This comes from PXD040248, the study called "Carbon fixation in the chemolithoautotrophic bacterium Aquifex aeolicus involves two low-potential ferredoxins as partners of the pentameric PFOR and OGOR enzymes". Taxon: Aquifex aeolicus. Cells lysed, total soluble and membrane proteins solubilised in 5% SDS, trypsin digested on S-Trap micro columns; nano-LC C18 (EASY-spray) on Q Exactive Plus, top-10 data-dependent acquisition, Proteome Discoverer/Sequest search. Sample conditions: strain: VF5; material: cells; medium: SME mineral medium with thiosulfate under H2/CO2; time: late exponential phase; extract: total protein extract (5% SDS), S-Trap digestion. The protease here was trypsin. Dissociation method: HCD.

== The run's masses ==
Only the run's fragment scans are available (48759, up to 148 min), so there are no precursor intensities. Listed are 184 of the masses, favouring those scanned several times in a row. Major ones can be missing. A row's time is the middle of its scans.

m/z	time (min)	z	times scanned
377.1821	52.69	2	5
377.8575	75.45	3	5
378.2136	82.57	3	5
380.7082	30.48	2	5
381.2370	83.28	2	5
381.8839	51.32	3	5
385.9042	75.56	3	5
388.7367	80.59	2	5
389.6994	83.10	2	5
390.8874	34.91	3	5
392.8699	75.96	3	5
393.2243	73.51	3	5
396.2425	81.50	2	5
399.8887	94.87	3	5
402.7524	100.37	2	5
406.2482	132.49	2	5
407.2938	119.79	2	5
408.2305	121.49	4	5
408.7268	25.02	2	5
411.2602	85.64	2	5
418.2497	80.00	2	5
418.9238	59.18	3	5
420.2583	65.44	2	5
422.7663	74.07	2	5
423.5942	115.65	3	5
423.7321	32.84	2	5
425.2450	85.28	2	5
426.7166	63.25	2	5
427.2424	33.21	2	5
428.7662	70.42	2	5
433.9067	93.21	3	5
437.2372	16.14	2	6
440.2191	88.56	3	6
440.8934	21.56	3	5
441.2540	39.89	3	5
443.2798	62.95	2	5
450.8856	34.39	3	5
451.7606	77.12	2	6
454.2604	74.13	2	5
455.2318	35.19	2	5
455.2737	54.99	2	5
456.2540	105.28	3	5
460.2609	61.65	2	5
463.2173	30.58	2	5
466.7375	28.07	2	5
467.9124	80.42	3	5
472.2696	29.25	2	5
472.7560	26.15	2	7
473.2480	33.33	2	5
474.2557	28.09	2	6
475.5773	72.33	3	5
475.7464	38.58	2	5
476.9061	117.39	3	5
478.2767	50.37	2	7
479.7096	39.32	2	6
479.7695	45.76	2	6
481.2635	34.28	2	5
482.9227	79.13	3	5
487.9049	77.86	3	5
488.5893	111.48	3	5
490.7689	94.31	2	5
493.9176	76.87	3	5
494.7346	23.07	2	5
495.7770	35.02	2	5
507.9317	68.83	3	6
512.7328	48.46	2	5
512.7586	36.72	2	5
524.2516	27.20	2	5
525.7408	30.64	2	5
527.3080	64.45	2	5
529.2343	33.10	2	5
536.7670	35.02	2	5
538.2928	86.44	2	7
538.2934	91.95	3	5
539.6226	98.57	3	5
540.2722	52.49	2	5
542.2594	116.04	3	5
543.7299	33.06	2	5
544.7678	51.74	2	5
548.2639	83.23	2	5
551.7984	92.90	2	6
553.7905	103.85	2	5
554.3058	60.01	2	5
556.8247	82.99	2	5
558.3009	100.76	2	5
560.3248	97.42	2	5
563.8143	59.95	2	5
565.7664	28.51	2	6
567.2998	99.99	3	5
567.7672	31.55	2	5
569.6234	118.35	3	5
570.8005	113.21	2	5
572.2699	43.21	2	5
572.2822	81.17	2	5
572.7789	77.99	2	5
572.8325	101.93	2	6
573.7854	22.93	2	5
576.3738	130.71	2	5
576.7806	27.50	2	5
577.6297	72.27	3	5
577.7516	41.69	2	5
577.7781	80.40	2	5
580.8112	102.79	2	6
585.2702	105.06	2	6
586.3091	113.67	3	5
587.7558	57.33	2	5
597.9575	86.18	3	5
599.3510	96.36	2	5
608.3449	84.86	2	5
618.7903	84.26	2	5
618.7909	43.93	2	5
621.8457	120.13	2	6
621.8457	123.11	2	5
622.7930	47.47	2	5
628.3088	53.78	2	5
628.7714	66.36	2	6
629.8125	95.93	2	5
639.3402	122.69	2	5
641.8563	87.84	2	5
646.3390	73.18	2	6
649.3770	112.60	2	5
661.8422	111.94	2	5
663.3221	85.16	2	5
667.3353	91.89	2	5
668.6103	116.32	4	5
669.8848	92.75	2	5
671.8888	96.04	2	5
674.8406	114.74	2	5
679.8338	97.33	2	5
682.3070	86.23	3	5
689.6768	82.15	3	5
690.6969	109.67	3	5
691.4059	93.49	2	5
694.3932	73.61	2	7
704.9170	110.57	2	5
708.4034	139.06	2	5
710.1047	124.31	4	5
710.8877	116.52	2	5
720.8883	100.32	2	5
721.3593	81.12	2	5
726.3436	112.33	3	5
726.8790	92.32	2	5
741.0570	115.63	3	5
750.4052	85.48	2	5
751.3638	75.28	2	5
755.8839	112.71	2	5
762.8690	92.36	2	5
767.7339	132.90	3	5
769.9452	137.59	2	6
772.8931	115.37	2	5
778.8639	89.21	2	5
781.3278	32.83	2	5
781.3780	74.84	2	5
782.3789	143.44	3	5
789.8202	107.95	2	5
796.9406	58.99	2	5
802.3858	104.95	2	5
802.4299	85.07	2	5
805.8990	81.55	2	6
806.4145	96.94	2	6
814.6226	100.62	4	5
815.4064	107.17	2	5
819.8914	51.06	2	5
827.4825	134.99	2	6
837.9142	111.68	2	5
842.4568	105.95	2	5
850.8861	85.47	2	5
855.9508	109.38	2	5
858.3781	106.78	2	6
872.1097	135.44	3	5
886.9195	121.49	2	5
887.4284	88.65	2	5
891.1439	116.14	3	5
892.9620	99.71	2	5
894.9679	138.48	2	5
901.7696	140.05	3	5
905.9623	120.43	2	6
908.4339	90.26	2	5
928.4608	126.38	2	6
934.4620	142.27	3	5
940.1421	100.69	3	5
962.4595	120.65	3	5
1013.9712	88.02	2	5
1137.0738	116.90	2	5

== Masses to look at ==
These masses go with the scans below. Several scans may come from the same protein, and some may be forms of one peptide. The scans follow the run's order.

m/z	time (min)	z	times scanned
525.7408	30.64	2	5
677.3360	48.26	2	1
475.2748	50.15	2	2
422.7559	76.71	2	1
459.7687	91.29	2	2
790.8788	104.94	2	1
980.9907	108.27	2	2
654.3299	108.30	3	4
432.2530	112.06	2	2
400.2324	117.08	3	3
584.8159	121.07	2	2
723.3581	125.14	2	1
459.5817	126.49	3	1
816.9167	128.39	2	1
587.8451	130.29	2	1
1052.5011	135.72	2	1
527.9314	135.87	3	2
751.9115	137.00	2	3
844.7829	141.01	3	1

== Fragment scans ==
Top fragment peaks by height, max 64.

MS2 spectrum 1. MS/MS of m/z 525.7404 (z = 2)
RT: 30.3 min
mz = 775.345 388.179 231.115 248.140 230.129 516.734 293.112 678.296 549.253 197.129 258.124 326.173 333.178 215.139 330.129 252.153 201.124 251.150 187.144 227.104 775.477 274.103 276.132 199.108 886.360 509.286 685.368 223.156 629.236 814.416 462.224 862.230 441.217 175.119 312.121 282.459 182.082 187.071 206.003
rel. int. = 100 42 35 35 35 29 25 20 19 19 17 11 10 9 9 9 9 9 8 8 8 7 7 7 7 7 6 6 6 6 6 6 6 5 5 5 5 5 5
Proposed peptide: QFPESEGEK
Conf.: 99%
Source protein: Uncharacterized protein aq_271 (aq_271, O66628)
Identified fragments: 187.071: internal-EG | 199.108: internal-PE-CO | 227.104: internal-PE | 248.140: a2 | 258.124: b2-H2O | 274.103: internal-SEG | 276.132: b2 | 333.178: y3 | 388.179: y7^2+ | 462.224: y4 | 516.734: prec-H2O^2+ | 549.253: y5 | 678.296: y6 | 775.345: y7 | 886.360: b8-H2O

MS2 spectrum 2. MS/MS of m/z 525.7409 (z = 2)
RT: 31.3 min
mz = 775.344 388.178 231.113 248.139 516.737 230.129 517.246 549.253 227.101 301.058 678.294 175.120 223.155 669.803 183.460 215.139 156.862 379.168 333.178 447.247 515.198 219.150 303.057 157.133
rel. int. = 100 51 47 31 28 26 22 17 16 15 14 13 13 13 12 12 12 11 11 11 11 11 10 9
The same precursor as scan 1. Shared peaks include that scan's y3, y5, y6, y7 and y7^2+.
Proposed peptide: QFPESEGEK
Conf.: 99%
Source protein: Uncharacterized protein aq_271 (aq_271, O66628)
Identified fragments: 227.101: internal-PE | 248.139: a2 | 333.178: y3 | 379.168: y7-H2O^2+ | 388.178: y7^2+ | 516.737: prec-H2O^2+ | 549.253: y5 | 678.294: y6 | 775.344: y7

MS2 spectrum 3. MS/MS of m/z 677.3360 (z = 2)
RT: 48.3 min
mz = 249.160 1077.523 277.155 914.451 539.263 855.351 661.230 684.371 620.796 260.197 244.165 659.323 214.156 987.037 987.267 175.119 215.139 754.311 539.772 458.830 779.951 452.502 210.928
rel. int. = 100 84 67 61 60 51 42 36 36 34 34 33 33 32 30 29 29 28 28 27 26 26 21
Proposed peptide: LYYTEHGETIK
Conf.: 90%
Source protein: 3-deoxy-D-manno-octulosonate 8-phosphate phosphatase (aq_2171, O67920)
Identified fragments: 215.139: internal-TI | 249.160: a2 | 260.197: y2 | 277.155: b2 | 539.263: y9^2+ | 620.796: y10^2+ | 684.371: y6 | 914.451: y8 | 1077.523: y9

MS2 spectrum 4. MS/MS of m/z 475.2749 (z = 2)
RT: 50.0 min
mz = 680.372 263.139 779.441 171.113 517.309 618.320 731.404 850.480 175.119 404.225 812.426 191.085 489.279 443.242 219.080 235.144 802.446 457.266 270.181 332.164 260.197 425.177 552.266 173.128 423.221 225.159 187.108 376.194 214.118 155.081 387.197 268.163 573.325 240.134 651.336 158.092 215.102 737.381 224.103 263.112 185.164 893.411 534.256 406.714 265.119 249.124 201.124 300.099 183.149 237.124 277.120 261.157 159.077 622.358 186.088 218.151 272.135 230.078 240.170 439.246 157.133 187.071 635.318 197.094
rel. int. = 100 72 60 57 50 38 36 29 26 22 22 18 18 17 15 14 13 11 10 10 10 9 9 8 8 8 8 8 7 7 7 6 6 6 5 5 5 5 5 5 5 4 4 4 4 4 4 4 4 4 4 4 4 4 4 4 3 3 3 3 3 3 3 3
Proposed peptide: VAVYITQR
Conf.: 99%
Source protein: 3-deoxy-D-manno-octulosonate 8-phosphate phosphatase (aq_2171, O67920)
Identified fragments: 158.092: y1-NH3 | 171.113: b2 | 175.119: y1 | 235.144: internal-VY-CO | 263.139: internal-VY | 270.181: b3 | 387.197: y3-NH3 | 404.225: y3 | 517.309: y4 | 680.372: y5 | 779.441: y6 | 850.480: y7

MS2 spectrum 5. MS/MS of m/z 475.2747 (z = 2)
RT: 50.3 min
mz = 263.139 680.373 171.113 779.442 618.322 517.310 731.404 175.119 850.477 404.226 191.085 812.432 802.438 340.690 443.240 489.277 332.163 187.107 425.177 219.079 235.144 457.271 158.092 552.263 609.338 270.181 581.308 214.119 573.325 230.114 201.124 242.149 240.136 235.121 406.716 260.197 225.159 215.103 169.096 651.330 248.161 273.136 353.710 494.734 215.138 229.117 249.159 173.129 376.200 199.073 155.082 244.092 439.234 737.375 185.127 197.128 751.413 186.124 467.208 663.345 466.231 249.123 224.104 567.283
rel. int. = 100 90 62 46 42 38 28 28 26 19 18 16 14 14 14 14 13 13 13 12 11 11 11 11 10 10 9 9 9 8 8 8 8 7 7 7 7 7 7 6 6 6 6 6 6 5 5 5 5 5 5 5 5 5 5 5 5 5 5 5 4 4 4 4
The same precursor as scan 4 and at about the same time. The peaks in common include scan 4's b2, b3, y1, y3, y4, y5, y6 and y7.
Proposed peptide: VAVYITQR
Conf.: 99%
Source protein: 3-deoxy-D-manno-octulosonate 8-phosphate phosphatase (aq_2171, O67920)
Identified fragments: 158.092: y1-NH3 | 171.113: b2 | 175.119: y1 | 270.181: b3 | 340.690: y5^2+ | 404.226: y3 | 517.310: y4 | 663.345: y5-NH3 | 680.373: y5 | 779.442: y6 | 850.477: y7

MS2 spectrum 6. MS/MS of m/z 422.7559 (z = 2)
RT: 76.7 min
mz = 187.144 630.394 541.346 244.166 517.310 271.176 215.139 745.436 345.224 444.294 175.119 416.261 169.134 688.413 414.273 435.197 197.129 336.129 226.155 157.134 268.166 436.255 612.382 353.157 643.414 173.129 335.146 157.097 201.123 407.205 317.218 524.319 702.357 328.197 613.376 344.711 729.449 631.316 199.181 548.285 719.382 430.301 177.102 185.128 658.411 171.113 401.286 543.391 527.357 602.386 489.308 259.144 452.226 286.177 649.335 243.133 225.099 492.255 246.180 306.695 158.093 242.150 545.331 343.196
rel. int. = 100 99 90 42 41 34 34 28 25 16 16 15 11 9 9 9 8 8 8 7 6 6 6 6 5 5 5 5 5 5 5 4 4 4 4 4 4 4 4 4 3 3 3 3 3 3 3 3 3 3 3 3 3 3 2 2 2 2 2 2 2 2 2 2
Proposed peptide: VGFPVAVR
Conf.: 99%
Source protein: 3-deoxy-D-manno-octulosonate 8-phosphate phosphatase (aq_2171, O67920)
Identified fragments: 157.097: b2 | 158.093: y1-NH3 | 175.119: y1 | 268.166: internal-PVA | 271.176: y5^2+ | 328.197: y3-NH3 | 344.711: y6^2+ | 345.224: y3 | 444.294: y4 | 524.319: y5-NH3 | 541.346: y5 | 688.413: y6 | 745.436: y7
Probable co-eluting peptide: QSHVLTAIGIPK (3+, m/z 421.92): 244.166: y2 | 353.157: b3 | 414.273: y4 | 452.226: b4 | 527.357: y5

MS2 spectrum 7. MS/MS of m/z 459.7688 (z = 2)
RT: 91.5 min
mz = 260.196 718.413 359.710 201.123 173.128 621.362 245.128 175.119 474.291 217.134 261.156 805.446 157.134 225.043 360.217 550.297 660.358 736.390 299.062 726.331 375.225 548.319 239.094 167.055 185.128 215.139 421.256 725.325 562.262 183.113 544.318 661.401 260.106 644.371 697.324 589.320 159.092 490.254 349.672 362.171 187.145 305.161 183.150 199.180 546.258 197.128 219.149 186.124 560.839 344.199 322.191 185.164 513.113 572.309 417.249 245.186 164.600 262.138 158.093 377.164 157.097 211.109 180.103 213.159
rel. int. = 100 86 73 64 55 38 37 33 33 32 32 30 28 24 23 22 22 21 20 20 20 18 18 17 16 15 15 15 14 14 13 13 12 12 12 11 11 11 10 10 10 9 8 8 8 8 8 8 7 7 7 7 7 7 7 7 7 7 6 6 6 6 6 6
Proposed peptide: ISPFVDLK
Conf.: 99%
Source protein: Uncharacterized protein aq_271 (aq_271, O66628)
Identified fragments: 173.128: a2 | 183.113: b2-H2O | 201.123: b2 | 217.134: internal-PF-CO | 245.128: internal-PF | 260.196: y2 | 344.199: internal-PFV | 359.710: y6^2+ | 362.171: internal-FVD | 375.225: y3 | 474.291: y4 | 544.318: b5 | 572.309: internal-PFVDL | 621.362: y5 | 718.413: y6 | 805.446: y7

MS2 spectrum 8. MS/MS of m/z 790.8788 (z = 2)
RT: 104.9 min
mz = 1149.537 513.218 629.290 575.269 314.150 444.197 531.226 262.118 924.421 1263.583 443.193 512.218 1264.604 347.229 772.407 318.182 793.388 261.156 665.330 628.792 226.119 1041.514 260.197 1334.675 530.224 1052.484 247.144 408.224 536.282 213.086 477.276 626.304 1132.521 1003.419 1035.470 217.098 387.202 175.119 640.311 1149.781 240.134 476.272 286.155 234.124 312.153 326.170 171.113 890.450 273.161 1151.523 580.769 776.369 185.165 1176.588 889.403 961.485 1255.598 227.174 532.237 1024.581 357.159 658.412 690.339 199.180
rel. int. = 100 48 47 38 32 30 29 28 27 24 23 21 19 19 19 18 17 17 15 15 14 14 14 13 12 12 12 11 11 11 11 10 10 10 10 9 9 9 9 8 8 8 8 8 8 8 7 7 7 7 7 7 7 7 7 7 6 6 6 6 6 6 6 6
Proposed peptide: GLFNPQMQEQFNK
Conf.: 99%
Source protein: Uncharacterized protein aq_271 (aq_271, O66628)
Identified fragments: 171.113: b2 | 261.156: y2 | 318.182: b3 | 357.159: internal-PQM | 408.224: y3 | 536.282: y4 | 575.269: y9^2+ | 640.311: b6-NH3 | 665.330: y5 | 793.388: y6 | 924.421: y7 | 1052.484: y8 | 1132.521: y9-NH3 | 1149.537: y9 | 1263.583: y10

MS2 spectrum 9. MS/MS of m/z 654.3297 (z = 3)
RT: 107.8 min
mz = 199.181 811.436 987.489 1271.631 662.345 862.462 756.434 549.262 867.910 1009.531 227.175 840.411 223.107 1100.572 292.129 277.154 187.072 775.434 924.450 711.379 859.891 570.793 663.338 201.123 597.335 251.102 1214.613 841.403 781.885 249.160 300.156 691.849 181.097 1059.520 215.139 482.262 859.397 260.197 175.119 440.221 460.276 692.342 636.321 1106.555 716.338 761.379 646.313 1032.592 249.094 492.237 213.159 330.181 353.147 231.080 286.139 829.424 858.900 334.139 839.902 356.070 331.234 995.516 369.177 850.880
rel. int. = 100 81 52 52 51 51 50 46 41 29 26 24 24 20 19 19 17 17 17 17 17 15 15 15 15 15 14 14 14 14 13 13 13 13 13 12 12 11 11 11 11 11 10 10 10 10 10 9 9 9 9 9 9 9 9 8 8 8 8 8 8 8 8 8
Proposed peptide: ILGDYQGNLFENHEAIK
Conf.: 99%
Source protein: Uncharacterized protein aq_271 (aq_271, O66628)
Identified fragments: 199.181: a2 | 227.175: b2 | 260.197: y2 | 286.139: internal-LGD | 331.234: y3 | 460.276: y4 | 597.335: y5 | 636.321: y11^2+ | 711.379: y6 | 781.885: y13^2+ | 858.900: y15-H2O^2+ | 859.397: y15-NH3^2+ | 859.891: y15-NH3^2+ iso1 | 867.910: y15^2+ | 924.450: y16^2+ | 987.489: y8 | 1100.572: y9 | 1214.613: y10 | 1271.631: y11
Probable co-eluting peptide: GEIFSIIGGSGSGK (2+, m/z 654.84): 187.072: b2 | 300.156: b3 | 492.237: y6 | 549.262: y7 | 662.345: y8 | 775.434: y9 | 862.462: y10 | 1009.531: y11

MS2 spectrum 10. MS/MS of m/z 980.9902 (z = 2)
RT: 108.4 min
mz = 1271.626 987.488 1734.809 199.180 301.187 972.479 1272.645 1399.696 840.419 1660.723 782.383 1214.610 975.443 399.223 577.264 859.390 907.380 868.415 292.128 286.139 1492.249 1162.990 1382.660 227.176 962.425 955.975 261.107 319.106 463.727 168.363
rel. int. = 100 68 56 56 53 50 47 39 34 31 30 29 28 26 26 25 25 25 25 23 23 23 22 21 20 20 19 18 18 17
The same neutral mass as scan 9, in a different charge state. The peaks in common include that scan's b2, y8, y10 and y11.
Proposed peptide: ILGDYQGNLFENHEAIK
Conf.: 90%
Source protein: Uncharacterized protein aq_271 (aq_271, O66628)
Identified fragments: 199.180: a2 | 227.176: b2 | 286.139: internal-LGD | 292.128: internal-YQ | 399.223: b4 | 840.419: y7 | 859.390: y15-NH3^2+ | 972.479: prec-NH3^2+ | 987.488: y8 | 1214.610: y10 | 1271.626: y11 | 1382.660: y12-NH3 | 1399.696: y12 | 1734.809: y15

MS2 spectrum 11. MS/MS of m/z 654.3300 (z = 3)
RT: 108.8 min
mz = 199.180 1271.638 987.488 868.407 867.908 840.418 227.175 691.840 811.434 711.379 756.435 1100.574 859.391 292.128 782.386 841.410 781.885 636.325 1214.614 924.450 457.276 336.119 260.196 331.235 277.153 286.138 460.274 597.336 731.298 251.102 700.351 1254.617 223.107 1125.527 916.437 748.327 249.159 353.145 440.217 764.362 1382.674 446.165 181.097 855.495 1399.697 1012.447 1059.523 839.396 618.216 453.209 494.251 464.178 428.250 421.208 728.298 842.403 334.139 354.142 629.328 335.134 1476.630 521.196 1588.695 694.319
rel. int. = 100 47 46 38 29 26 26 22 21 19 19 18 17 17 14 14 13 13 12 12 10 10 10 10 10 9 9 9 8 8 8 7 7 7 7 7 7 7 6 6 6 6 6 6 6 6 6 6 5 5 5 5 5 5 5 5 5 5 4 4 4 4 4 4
The same precursor as scan 9. Recurring here: that scan's y8, y9, y10, y11, y11^2+, y13^2+, y15^2+ and y16^2+.
Proposed peptide: ILGDYQGNLFENHEAIK
Conf.: 99%
Source protein: Uncharacterized protein aq_271 (aq_271, O66628)
Identified fragments: 199.180: a2 | 227.175: b2 | 260.196: y2 | 286.138: internal-LGD | 292.128: internal-YQ | 331.235: y3 | 336.119: internal-GDY | 460.274: y4 | 464.178: internal-GDYQ | 494.251: y8^2+ | 597.336: y5 | 636.325: y11^2+ | 691.840: y12-NH3^2+ | 700.351: y12^2+ | 711.379: y6 | 781.885: y13^2+ | 782.386: y13^2+ iso1 | 839.396: y14^2+ | 840.418: y7 | 859.391: y15-NH3^2+ | 867.908: y15^2+ | 868.407: y15^2+ iso1 | 924.450: y16^2+ | 987.488: y8 | 1100.574: y9 | 1214.614: y10 | 1254.617: y11-NH3 | 1271.638: y11 | 1382.674: y12-NH3 | 1399.697: y12

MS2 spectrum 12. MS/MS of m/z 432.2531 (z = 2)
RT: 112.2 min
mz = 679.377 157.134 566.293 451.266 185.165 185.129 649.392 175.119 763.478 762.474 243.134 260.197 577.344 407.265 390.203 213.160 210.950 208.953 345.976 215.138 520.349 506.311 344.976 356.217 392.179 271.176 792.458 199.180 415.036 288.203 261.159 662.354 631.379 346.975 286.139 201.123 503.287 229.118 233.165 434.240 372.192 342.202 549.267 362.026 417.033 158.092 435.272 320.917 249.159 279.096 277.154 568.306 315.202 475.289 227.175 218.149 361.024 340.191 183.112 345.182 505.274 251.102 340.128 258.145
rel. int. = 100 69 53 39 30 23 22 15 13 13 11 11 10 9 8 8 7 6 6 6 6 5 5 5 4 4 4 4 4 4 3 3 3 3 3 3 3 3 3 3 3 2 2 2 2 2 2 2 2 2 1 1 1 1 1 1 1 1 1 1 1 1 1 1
Proposed peptide: ALLDYLR
Conf.: 99%
Source protein: Uncharacterized protein aq_271 (aq_271, O66628)
Identified fragments: 157.134: a2 | 158.092: y1-NH3 | 175.119: y1 | 185.129: b2 | 199.180: internal-LL-CO | 201.123: internal-LD-CO | 227.175: internal-LL | 229.118: internal-LD | 249.159: internal-YL-CO | 251.102: internal-DY-CO | 271.176: y2-NH3 | 277.154: internal-YL | 279.096: internal-DY | 288.203: y2 | 340.191: y5^2+ | 342.202: internal-LLD | 392.179: internal-LDY | 434.240: y3-NH3 | 451.266: y3 | 549.267: y4-NH3 | 566.293: y4 | 662.354: y5-NH3 | 679.377: y5 | 792.458: y6

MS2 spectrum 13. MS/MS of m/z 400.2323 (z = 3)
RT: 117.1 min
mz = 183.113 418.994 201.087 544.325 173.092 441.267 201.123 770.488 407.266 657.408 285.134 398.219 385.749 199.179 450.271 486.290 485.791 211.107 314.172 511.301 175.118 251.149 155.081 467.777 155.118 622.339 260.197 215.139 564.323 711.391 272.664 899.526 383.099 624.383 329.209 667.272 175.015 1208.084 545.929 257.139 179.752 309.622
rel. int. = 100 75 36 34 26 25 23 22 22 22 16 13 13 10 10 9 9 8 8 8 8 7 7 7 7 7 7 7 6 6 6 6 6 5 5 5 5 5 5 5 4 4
Proposed peptide: EVAELIHFLK
Conf.: 99%
Source protein: 3-deoxy-D-manno-octulosonate 8-phosphate phosphatase (aq_2171, O67920)
Identified fragments: 201.123: a2 | 211.107: b2-H2O | 260.197: y2 | 272.664: y4^2+ | 314.172: internal-AEL | 329.209: y5^2+ | 385.749: y6^2+ | 398.219: internal-IHF | 407.266: y3 | 441.267: y7-H2O^2+ | 450.271: y7^2+ | 485.791: y8^2+ | 486.290: y8^2+ iso1 | 511.301: internal-LIHF | 544.325: y4 | 657.408: y5 | 770.488: y6 | 899.526: y7

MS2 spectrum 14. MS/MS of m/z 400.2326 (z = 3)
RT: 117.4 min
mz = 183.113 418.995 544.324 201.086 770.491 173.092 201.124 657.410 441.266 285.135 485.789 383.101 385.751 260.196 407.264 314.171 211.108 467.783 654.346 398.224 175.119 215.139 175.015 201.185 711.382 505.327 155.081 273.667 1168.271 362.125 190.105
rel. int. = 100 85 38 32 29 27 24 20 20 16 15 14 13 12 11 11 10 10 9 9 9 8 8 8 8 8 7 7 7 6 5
The same precursor as scan 13 and at about the same time. Recurring here: that scan's y2, y3, y4, y5, y6, y6^2+ and y8^2+.
Proposed peptide: EVAELIHFLK
Conf.: 99%
Source protein: 3-deoxy-D-manno-octulosonate 8-phosphate phosphatase (aq_2171, O67920)
Identified fragments: 201.124: a2 | 211.108: b2-H2O | 260.196: y2 | 314.171: internal-AEL | 385.751: y6^2+ | 407.264: y3 | 441.266: y7-H2O^2+ | 485.789: y8^2+ | 544.324: y4 | 657.410: y5 | 770.491: y6

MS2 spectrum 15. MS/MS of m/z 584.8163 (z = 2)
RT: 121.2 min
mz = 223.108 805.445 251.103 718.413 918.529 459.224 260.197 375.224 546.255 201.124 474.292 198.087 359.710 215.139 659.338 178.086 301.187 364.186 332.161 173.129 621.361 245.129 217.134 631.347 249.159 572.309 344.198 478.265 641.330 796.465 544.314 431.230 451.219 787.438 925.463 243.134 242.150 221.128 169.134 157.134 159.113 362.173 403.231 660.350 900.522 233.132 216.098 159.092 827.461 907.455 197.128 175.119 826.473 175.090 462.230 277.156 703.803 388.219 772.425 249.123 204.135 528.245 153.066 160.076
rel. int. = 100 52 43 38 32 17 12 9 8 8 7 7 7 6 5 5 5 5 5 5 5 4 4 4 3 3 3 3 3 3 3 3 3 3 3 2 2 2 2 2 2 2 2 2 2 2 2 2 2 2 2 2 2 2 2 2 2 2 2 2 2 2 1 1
Compared with scan 7, this peptide measures about 250.09 Da heavier. The peaks in common include scan 7's y2, y3, y4, y5, y6, y6^2+ and y7. Shifted by that mass: scan 7's b2 to 451.219 (b4 here).
Proposed peptide: SYISPFVDLK
Conf.: 99%
Source protein: Uncharacterized protein aq_271 (aq_271, O66628)
Identified fragments: 173.129: internal-IS-CO | 201.124: internal-IS | 217.134: internal-PF-CO | 223.108: a2 | 245.129: internal-PF | 249.159: internal-YI-CO | 251.103: b2 | 260.197: y2 | 277.156: internal-YI | 332.161: internal-SPF | 344.198: internal-PFV | 359.710: y6^2+ | 362.173: internal-FVD | 364.186: b3 | 375.224: y3 | 431.230: internal-SPFV | 451.219: b4 | 459.224: internal-PFVD | 474.292: y4 | 572.309: internal-PFVDL | 621.361: y5 | 718.413: y6 | 787.438: y7-H2O | 805.445: y7 | 900.522: y8-H2O | 918.529: y8

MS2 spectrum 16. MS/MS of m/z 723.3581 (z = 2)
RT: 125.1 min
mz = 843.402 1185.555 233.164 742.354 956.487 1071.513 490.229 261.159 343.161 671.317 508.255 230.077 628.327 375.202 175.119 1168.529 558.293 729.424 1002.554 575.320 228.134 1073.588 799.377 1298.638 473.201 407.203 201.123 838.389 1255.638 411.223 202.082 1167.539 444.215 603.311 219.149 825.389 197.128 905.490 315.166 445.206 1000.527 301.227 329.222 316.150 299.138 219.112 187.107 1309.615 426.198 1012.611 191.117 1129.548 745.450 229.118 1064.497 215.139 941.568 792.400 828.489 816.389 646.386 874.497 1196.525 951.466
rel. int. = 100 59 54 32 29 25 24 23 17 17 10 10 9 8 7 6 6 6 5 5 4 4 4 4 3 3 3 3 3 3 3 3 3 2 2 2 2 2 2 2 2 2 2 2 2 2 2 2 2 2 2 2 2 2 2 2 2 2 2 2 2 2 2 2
Proposed peptide: FLNDITAYTTMR
Conf.: 99%
Source protein: Uncharacterized protein aq_271 (aq_271, O66628)
Identified fragments: 175.119: y1 | 197.128: internal-IT-H2O | 201.123: internal-DI-CO | 202.082: internal-ND-CO | 215.139: internal-IT | 228.134: internal-LN | 229.118: internal-DI | 230.077: internal-ND | 233.164: a2 | 261.159: b2 | 343.161: internal-LND | 375.202: b3 | 407.203: y3 | 473.201: b4-NH3 | 490.229: b4 | 508.255: y4 | 575.320: a5 | 603.311: b5 | 671.317: y5 | 742.354: y6 | 825.389: y7-H2O | 843.402: y7 | 956.487: y8 | 1071.513: y9 | 1167.539: y10-H2O | 1168.529: y10-NH3 | 1185.555: y10 | 1298.638: y11

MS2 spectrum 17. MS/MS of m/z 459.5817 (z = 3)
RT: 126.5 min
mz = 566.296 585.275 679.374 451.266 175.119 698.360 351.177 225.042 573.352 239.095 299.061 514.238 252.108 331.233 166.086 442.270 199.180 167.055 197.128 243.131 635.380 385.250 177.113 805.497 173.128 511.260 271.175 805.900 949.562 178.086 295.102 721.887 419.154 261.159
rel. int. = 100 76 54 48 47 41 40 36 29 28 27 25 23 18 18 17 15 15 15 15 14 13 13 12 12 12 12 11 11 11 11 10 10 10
Relative to scan 12, this peptide measures about 513.23 Da heavier. Shared peaks include scan 12's y1, y3, y4 and y5. Shifted by that mass: that scan's b2 to 698.360 (b6 here).
Proposed peptide: NHVYALLDYLR
Conf.: 99%
Source protein: Uncharacterized protein aq_271 (aq_271, O66628)
Identified fragments: 175.119: y1 | 252.108: b2 | 271.175: y2-NH3 | 351.177: b3 | 451.266: y3 | 514.238: b4 | 566.296: y4 | 585.275: b5 | 679.374: y5 | 698.360: b6

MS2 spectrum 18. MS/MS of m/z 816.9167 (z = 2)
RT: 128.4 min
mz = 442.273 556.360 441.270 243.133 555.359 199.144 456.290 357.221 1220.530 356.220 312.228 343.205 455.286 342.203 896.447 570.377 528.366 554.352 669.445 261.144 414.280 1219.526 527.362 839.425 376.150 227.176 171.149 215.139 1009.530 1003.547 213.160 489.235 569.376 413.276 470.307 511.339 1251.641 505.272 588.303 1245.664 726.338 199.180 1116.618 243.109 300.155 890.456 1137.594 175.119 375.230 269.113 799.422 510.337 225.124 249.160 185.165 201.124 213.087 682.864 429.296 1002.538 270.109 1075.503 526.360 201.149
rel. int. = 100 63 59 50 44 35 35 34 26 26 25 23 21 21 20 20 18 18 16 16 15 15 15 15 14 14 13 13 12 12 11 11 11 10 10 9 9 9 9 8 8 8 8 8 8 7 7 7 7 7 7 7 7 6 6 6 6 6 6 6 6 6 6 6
Proposed peptide: HTDSLTALGIQNISY
Conf.: 80%
Alternatives: none of these (confidence 20%)
Source protein: Uncharacterized protein aq_271 (aq_271, O66628), if the peptide is right
Identified fragments: 269.113: y2 | 505.272: b10^2+ | 682.864: b13^2+ | 726.338: b7 | 839.425: b8 | 890.456: y8-NH3 | 896.447: b9 | 1009.530: b10 | 1137.594: b11 | 1251.641: b12

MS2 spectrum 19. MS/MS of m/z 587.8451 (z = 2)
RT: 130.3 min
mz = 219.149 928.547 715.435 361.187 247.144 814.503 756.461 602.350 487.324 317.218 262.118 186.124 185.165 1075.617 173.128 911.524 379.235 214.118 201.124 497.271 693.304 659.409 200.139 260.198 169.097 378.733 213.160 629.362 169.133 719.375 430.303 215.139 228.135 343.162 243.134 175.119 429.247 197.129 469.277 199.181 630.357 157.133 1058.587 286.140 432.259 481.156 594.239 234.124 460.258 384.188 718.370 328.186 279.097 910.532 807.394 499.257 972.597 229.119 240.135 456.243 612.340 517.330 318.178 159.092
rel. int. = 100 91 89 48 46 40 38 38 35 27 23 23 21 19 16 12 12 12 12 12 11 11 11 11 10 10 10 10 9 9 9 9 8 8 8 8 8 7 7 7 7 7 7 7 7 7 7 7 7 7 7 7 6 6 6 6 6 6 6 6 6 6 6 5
Proposed peptide: VFNVLDGIGIK
Conf.: 99%
Source protein: 3-deoxy-D-manno-octulosonate 8-phosphate phosphatase (aq_2171, O67920)
Identified fragments: 185.165: internal-VL-CO | 186.124: internal-NV-CO | 201.124: internal-LD-CO | 213.160: internal-VL | 214.118: internal-NV | 219.149: a2 | 228.135: internal-GIG | 229.119: internal-LD | 234.124: internal-FN-CO | 247.144: b2 | 260.198: y2 | 262.118: internal-FN | 286.140: internal-LDG | 317.218: y3 | 328.186: internal-VLD | 343.162: internal-DGIG | 361.187: b3 | 430.303: y4 | 432.259: a4 | 460.258: b4 | 487.324: y5 | 602.350: y6 | 715.435: y7 | 814.503: y8 | 910.532: y9-H2O | 911.524: y9-NH3 | 928.547: y9 | 1058.587: y10-NH3 | 1075.617: y10

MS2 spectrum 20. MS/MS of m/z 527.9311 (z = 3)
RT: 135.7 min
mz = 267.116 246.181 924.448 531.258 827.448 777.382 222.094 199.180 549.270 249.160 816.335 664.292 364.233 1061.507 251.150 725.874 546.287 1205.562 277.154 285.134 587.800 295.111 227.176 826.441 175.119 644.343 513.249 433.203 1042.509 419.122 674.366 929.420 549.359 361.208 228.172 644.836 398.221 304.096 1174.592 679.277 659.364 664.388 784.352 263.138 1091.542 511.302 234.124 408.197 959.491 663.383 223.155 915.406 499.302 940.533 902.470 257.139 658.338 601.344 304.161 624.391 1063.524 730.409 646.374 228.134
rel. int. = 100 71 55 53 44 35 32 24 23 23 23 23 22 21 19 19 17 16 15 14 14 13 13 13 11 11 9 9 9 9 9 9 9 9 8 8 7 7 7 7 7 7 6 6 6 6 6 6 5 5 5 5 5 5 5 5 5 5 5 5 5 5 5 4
Proposed peptide: MYLLHFLDGMDVK
Conf.: 99%
Source protein: Uncharacterized protein aq_271 (aq_271, O66628)
Identified fragments: 199.180: internal-LL-CO | 223.155: internal-LH-CO | 227.176: internal-LL | 228.172: y2-H2O | 246.181: y2 | 249.160: internal-YL-CO | 251.150: internal-LH | 257.139: internal-HF-CO | 267.116: a2 | 277.154: internal-YL | 285.134: internal-HF | 295.111: b2 | 304.096: internal-DGM | 361.208: y3 | 364.233: internal-LLH | 398.221: internal-LHF | 408.197: b3 | 419.122: internal-DGMD | 511.302: internal-LLHF | 513.249: internal-HFLD | 531.258: y9^2+ | 549.270: y5 | 587.800: y10^2+ | 644.343: y11^2+ | 658.338: b5 | 664.292: y6 | 725.874: y12^2+ | 777.382: y7 | 924.448: y8 | 1061.507: y9 | 1174.592: y10

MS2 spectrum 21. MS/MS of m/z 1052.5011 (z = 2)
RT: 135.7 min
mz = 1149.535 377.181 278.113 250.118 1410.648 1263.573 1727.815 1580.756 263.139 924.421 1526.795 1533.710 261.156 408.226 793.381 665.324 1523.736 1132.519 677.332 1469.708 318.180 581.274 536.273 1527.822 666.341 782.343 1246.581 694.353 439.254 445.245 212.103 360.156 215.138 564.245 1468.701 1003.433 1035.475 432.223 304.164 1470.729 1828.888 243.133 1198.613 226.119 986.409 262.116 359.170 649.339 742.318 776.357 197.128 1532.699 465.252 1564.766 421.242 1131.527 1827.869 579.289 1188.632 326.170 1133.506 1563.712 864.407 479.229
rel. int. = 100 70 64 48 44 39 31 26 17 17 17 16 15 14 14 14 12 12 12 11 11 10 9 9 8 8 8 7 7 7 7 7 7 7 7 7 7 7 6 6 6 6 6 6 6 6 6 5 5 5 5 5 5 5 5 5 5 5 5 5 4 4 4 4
Compared with scan 8, the neutral mass is about 523.24 Da heavier. Shared peaks include that scan's y2, y3, y4, y5, y6, y7, y9 and y10. Moved by the same mass: scan 8's b2 to 694.353 (b6 here).
Proposed peptide: NYVFGLFNPQMQEQFNK
Conf.: 99%
Source protein: Uncharacterized protein aq_271 (aq_271, O66628)
Identified fragments: 212.103: internal-NP | 226.119: internal-PQ | 250.118: a2 | 261.156: y2 | 262.116: internal-FN | 263.139: internal-YV | 278.113: b2 | 304.164: internal-VFG | 318.180: internal-FGL | 359.170: b3-H2O | 360.156: b3-NH3 | 377.181: b3 | 408.226: y3 | 432.223: internal-GLFN | 465.252: internal-FGLF | 536.273: y4 | 564.245: b5-NH3 | 581.274: b5 | 665.324: y5 | 677.332: b6-NH3 | 694.353: b6 | 742.318: internal-PQMQEQ | 776.357: y6-NH3 | 793.381: y6 | 864.407: y14^2+ | 924.421: y7 | 1035.475: b9-NH3 | 1131.527: y9-H2O | 1132.519: y9-NH3 | 1149.535: y9 | 1263.573: y10 | 1410.648: y11 | 1523.736: y12 | 1563.712: y13-NH3 | 1580.756: y13 | 1727.815: y14

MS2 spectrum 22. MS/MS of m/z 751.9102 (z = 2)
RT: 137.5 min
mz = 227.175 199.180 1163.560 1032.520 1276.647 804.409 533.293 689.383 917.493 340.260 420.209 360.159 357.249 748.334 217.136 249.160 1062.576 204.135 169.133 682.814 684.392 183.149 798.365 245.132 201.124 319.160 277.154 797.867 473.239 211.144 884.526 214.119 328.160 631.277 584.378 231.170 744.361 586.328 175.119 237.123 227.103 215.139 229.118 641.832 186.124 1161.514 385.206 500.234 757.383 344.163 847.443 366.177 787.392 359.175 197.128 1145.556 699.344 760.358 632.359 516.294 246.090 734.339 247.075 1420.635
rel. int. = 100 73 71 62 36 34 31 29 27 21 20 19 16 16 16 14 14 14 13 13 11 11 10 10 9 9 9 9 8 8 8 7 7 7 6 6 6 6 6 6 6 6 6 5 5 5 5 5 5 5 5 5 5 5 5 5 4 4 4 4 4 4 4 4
Proposed peptide: LLIMDIDGVLTDGK
Conf.: 99%
Source protein: 3-deoxy-D-manno-octulosonate 8-phosphate phosphatase (aq_2171, O67920)
Identified fragments: 186.124: y2-H2O | 197.128: internal-LT-H2O | 199.180: a2 | 204.135: y2 | 215.139: internal-LT | 217.136: internal-IM-CO | 227.175: b2 | 245.132: internal-IM | 247.075: internal-MD | 319.160: y3 | 340.260: b3 | 360.159: internal-IMD | 385.206: internal-IDGV | 420.209: y4 | 533.293: y5 | 586.328: b5 | 632.359: y6 | 689.383: y7 | 804.409: y8 | 917.493: y9 | 1032.520: y10 | 1145.556: y11-H2O | 1163.560: y11 | 1276.647: y12
Probable co-eluting peptide: DIHAYVIGGHGDEMVPLISISNVGGIPLK (4+, m/z 751.15): 229.118: b2 | 357.249: y3 | 366.177: b3 | 584.378: y6 | 699.344: b6

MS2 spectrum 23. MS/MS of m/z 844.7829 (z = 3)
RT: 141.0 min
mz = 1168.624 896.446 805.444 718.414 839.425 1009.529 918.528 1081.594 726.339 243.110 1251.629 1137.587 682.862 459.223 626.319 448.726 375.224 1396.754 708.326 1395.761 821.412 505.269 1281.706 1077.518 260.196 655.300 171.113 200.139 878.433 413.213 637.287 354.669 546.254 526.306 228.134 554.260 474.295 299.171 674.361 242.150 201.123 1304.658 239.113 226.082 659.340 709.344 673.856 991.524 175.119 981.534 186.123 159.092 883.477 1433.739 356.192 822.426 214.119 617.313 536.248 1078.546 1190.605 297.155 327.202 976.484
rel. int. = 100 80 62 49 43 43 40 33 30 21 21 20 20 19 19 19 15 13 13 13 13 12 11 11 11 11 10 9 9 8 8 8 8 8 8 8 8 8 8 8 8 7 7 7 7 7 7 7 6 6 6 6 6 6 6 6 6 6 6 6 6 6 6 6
Against scan 15, the neutral mass is about 1363.71 Da heavier. Recurring here: that scan's y2, y3, y4, y6, y7 and y8.
Proposed peptide: HTDSLTALGIQNISYISPFVDLK
Conf.: 99%
Source protein: Uncharacterized protein aq_271 (aq_271, O66628)
Identified fragments: 171.113: internal-LG | 200.139: internal-NI-CO | 201.123: internal-SL | 228.134: internal-NI | 239.113: b2 | 242.150: internal-IQ | 243.110: internal-QN | 260.196: y2 | 299.171: internal-GIQ | 354.669: b7-H2O^2+ | 356.192: internal-IQN | 375.224: y3 | 413.213: internal-GIQN | 448.726: b9^2+ | 459.223: internal-PFVD | 474.295: y4 | 505.269: b10^2+ | 536.248: b5-H2O | 554.260: b5 | 617.313: b12-H2O^2+ | 626.319: b12^2+ | 637.287: b6-H2O | 655.300: b6 | 673.856: b13-H2O^2+ | 674.361: b13-H2O^2+ iso1 | 682.862: b13^2+ | 708.326: b7-H2O | 718.414: y6 | 726.339: b7 | 805.444: y7 | 821.412: b8-H2O | 839.425: b8 | 878.433: b9-H2O | 896.446: b9 | 918.528: y8 | 981.534: y18-NH3^2+ | 991.524: b10-H2O | 1009.529: b10 | 1081.594: y9 | 1137.587: b11 | 1168.624: y10 | 1251.629: b12 | 1281.706: y11 | 1395.761: y12 | 1396.754: y12 iso1 | 1433.739: b14-H2O

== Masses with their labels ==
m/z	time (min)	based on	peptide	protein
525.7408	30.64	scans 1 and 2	QFPESEGEK	aq_271
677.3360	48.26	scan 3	LYYTEHGETIK	3-deoxy-D-manno-octulosonate 8-phosphate phosphatase (O67920)
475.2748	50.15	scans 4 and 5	VAVYITQR	3-deoxy-D-manno-octulosonate 8-phosphate phosphatase (O67920)
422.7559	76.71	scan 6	VGFPVAVR	3-deoxy-D-manno-octulosonate 8-phosphate phosphatase (O67920)
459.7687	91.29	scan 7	ISPFVDLK	aq_271
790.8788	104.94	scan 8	GLFNPQMQEQFNK	aq_271
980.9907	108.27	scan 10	ILGDYQGNLFENHEAIK	aq_271
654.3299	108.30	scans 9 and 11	ILGDYQGNLFENHEAIK	aq_271
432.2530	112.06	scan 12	ALLDYLR	aq_271
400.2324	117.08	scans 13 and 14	EVAELIHFLK	3-deoxy-D-manno-octulosonate 8-phosphate phosphatase (O67920)
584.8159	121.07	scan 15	SYISPFVDLK	aq_271
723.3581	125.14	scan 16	FLNDITAYTTMR	aq_271
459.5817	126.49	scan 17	NHVYALLDYLR	aq_271
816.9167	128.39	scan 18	HTDSLTALGIQNISY (uncertain)	aq_271, if the peptide is right
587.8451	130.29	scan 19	VFNVLDGIGIK	3-deoxy-D-manno-octulosonate 8-phosphate phosphatase (O67920)
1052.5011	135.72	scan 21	NYVFGLFNPQMQEQFNK	aq_271
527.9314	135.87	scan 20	MYLLHFLDGMDVK	aq_271
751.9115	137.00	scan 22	LLIMDIDGVLTDGK	3-deoxy-D-manno-octulosonate 8-phosphate phosphatase (O67920)
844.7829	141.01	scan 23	HTDSLTALGIQNISYISPFVDLK	aq_271

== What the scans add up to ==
- Scans 1, 2, 7, 8, 9, 10, 11, 12, 15, 16, 17, 20, 21 and 23: 11 peptides of Uncharacterized protein aq_271 (aq_271, O66628). These scans cover residues 16-26, 118-149, 201-217, 229-240 and 243-272 of its 403 residues. Scan 18 may belong here too.
- Scans 3, 4, 5, 6, 13, 14, 19 and 22: 6 peptides of 3-deoxy-D-manno-octulosonate 8-phosphate phosphatase (aq_2171, O67920). These scans cover residues 12-47, 120-127, 136-143 and 152-161 of its 163 residues.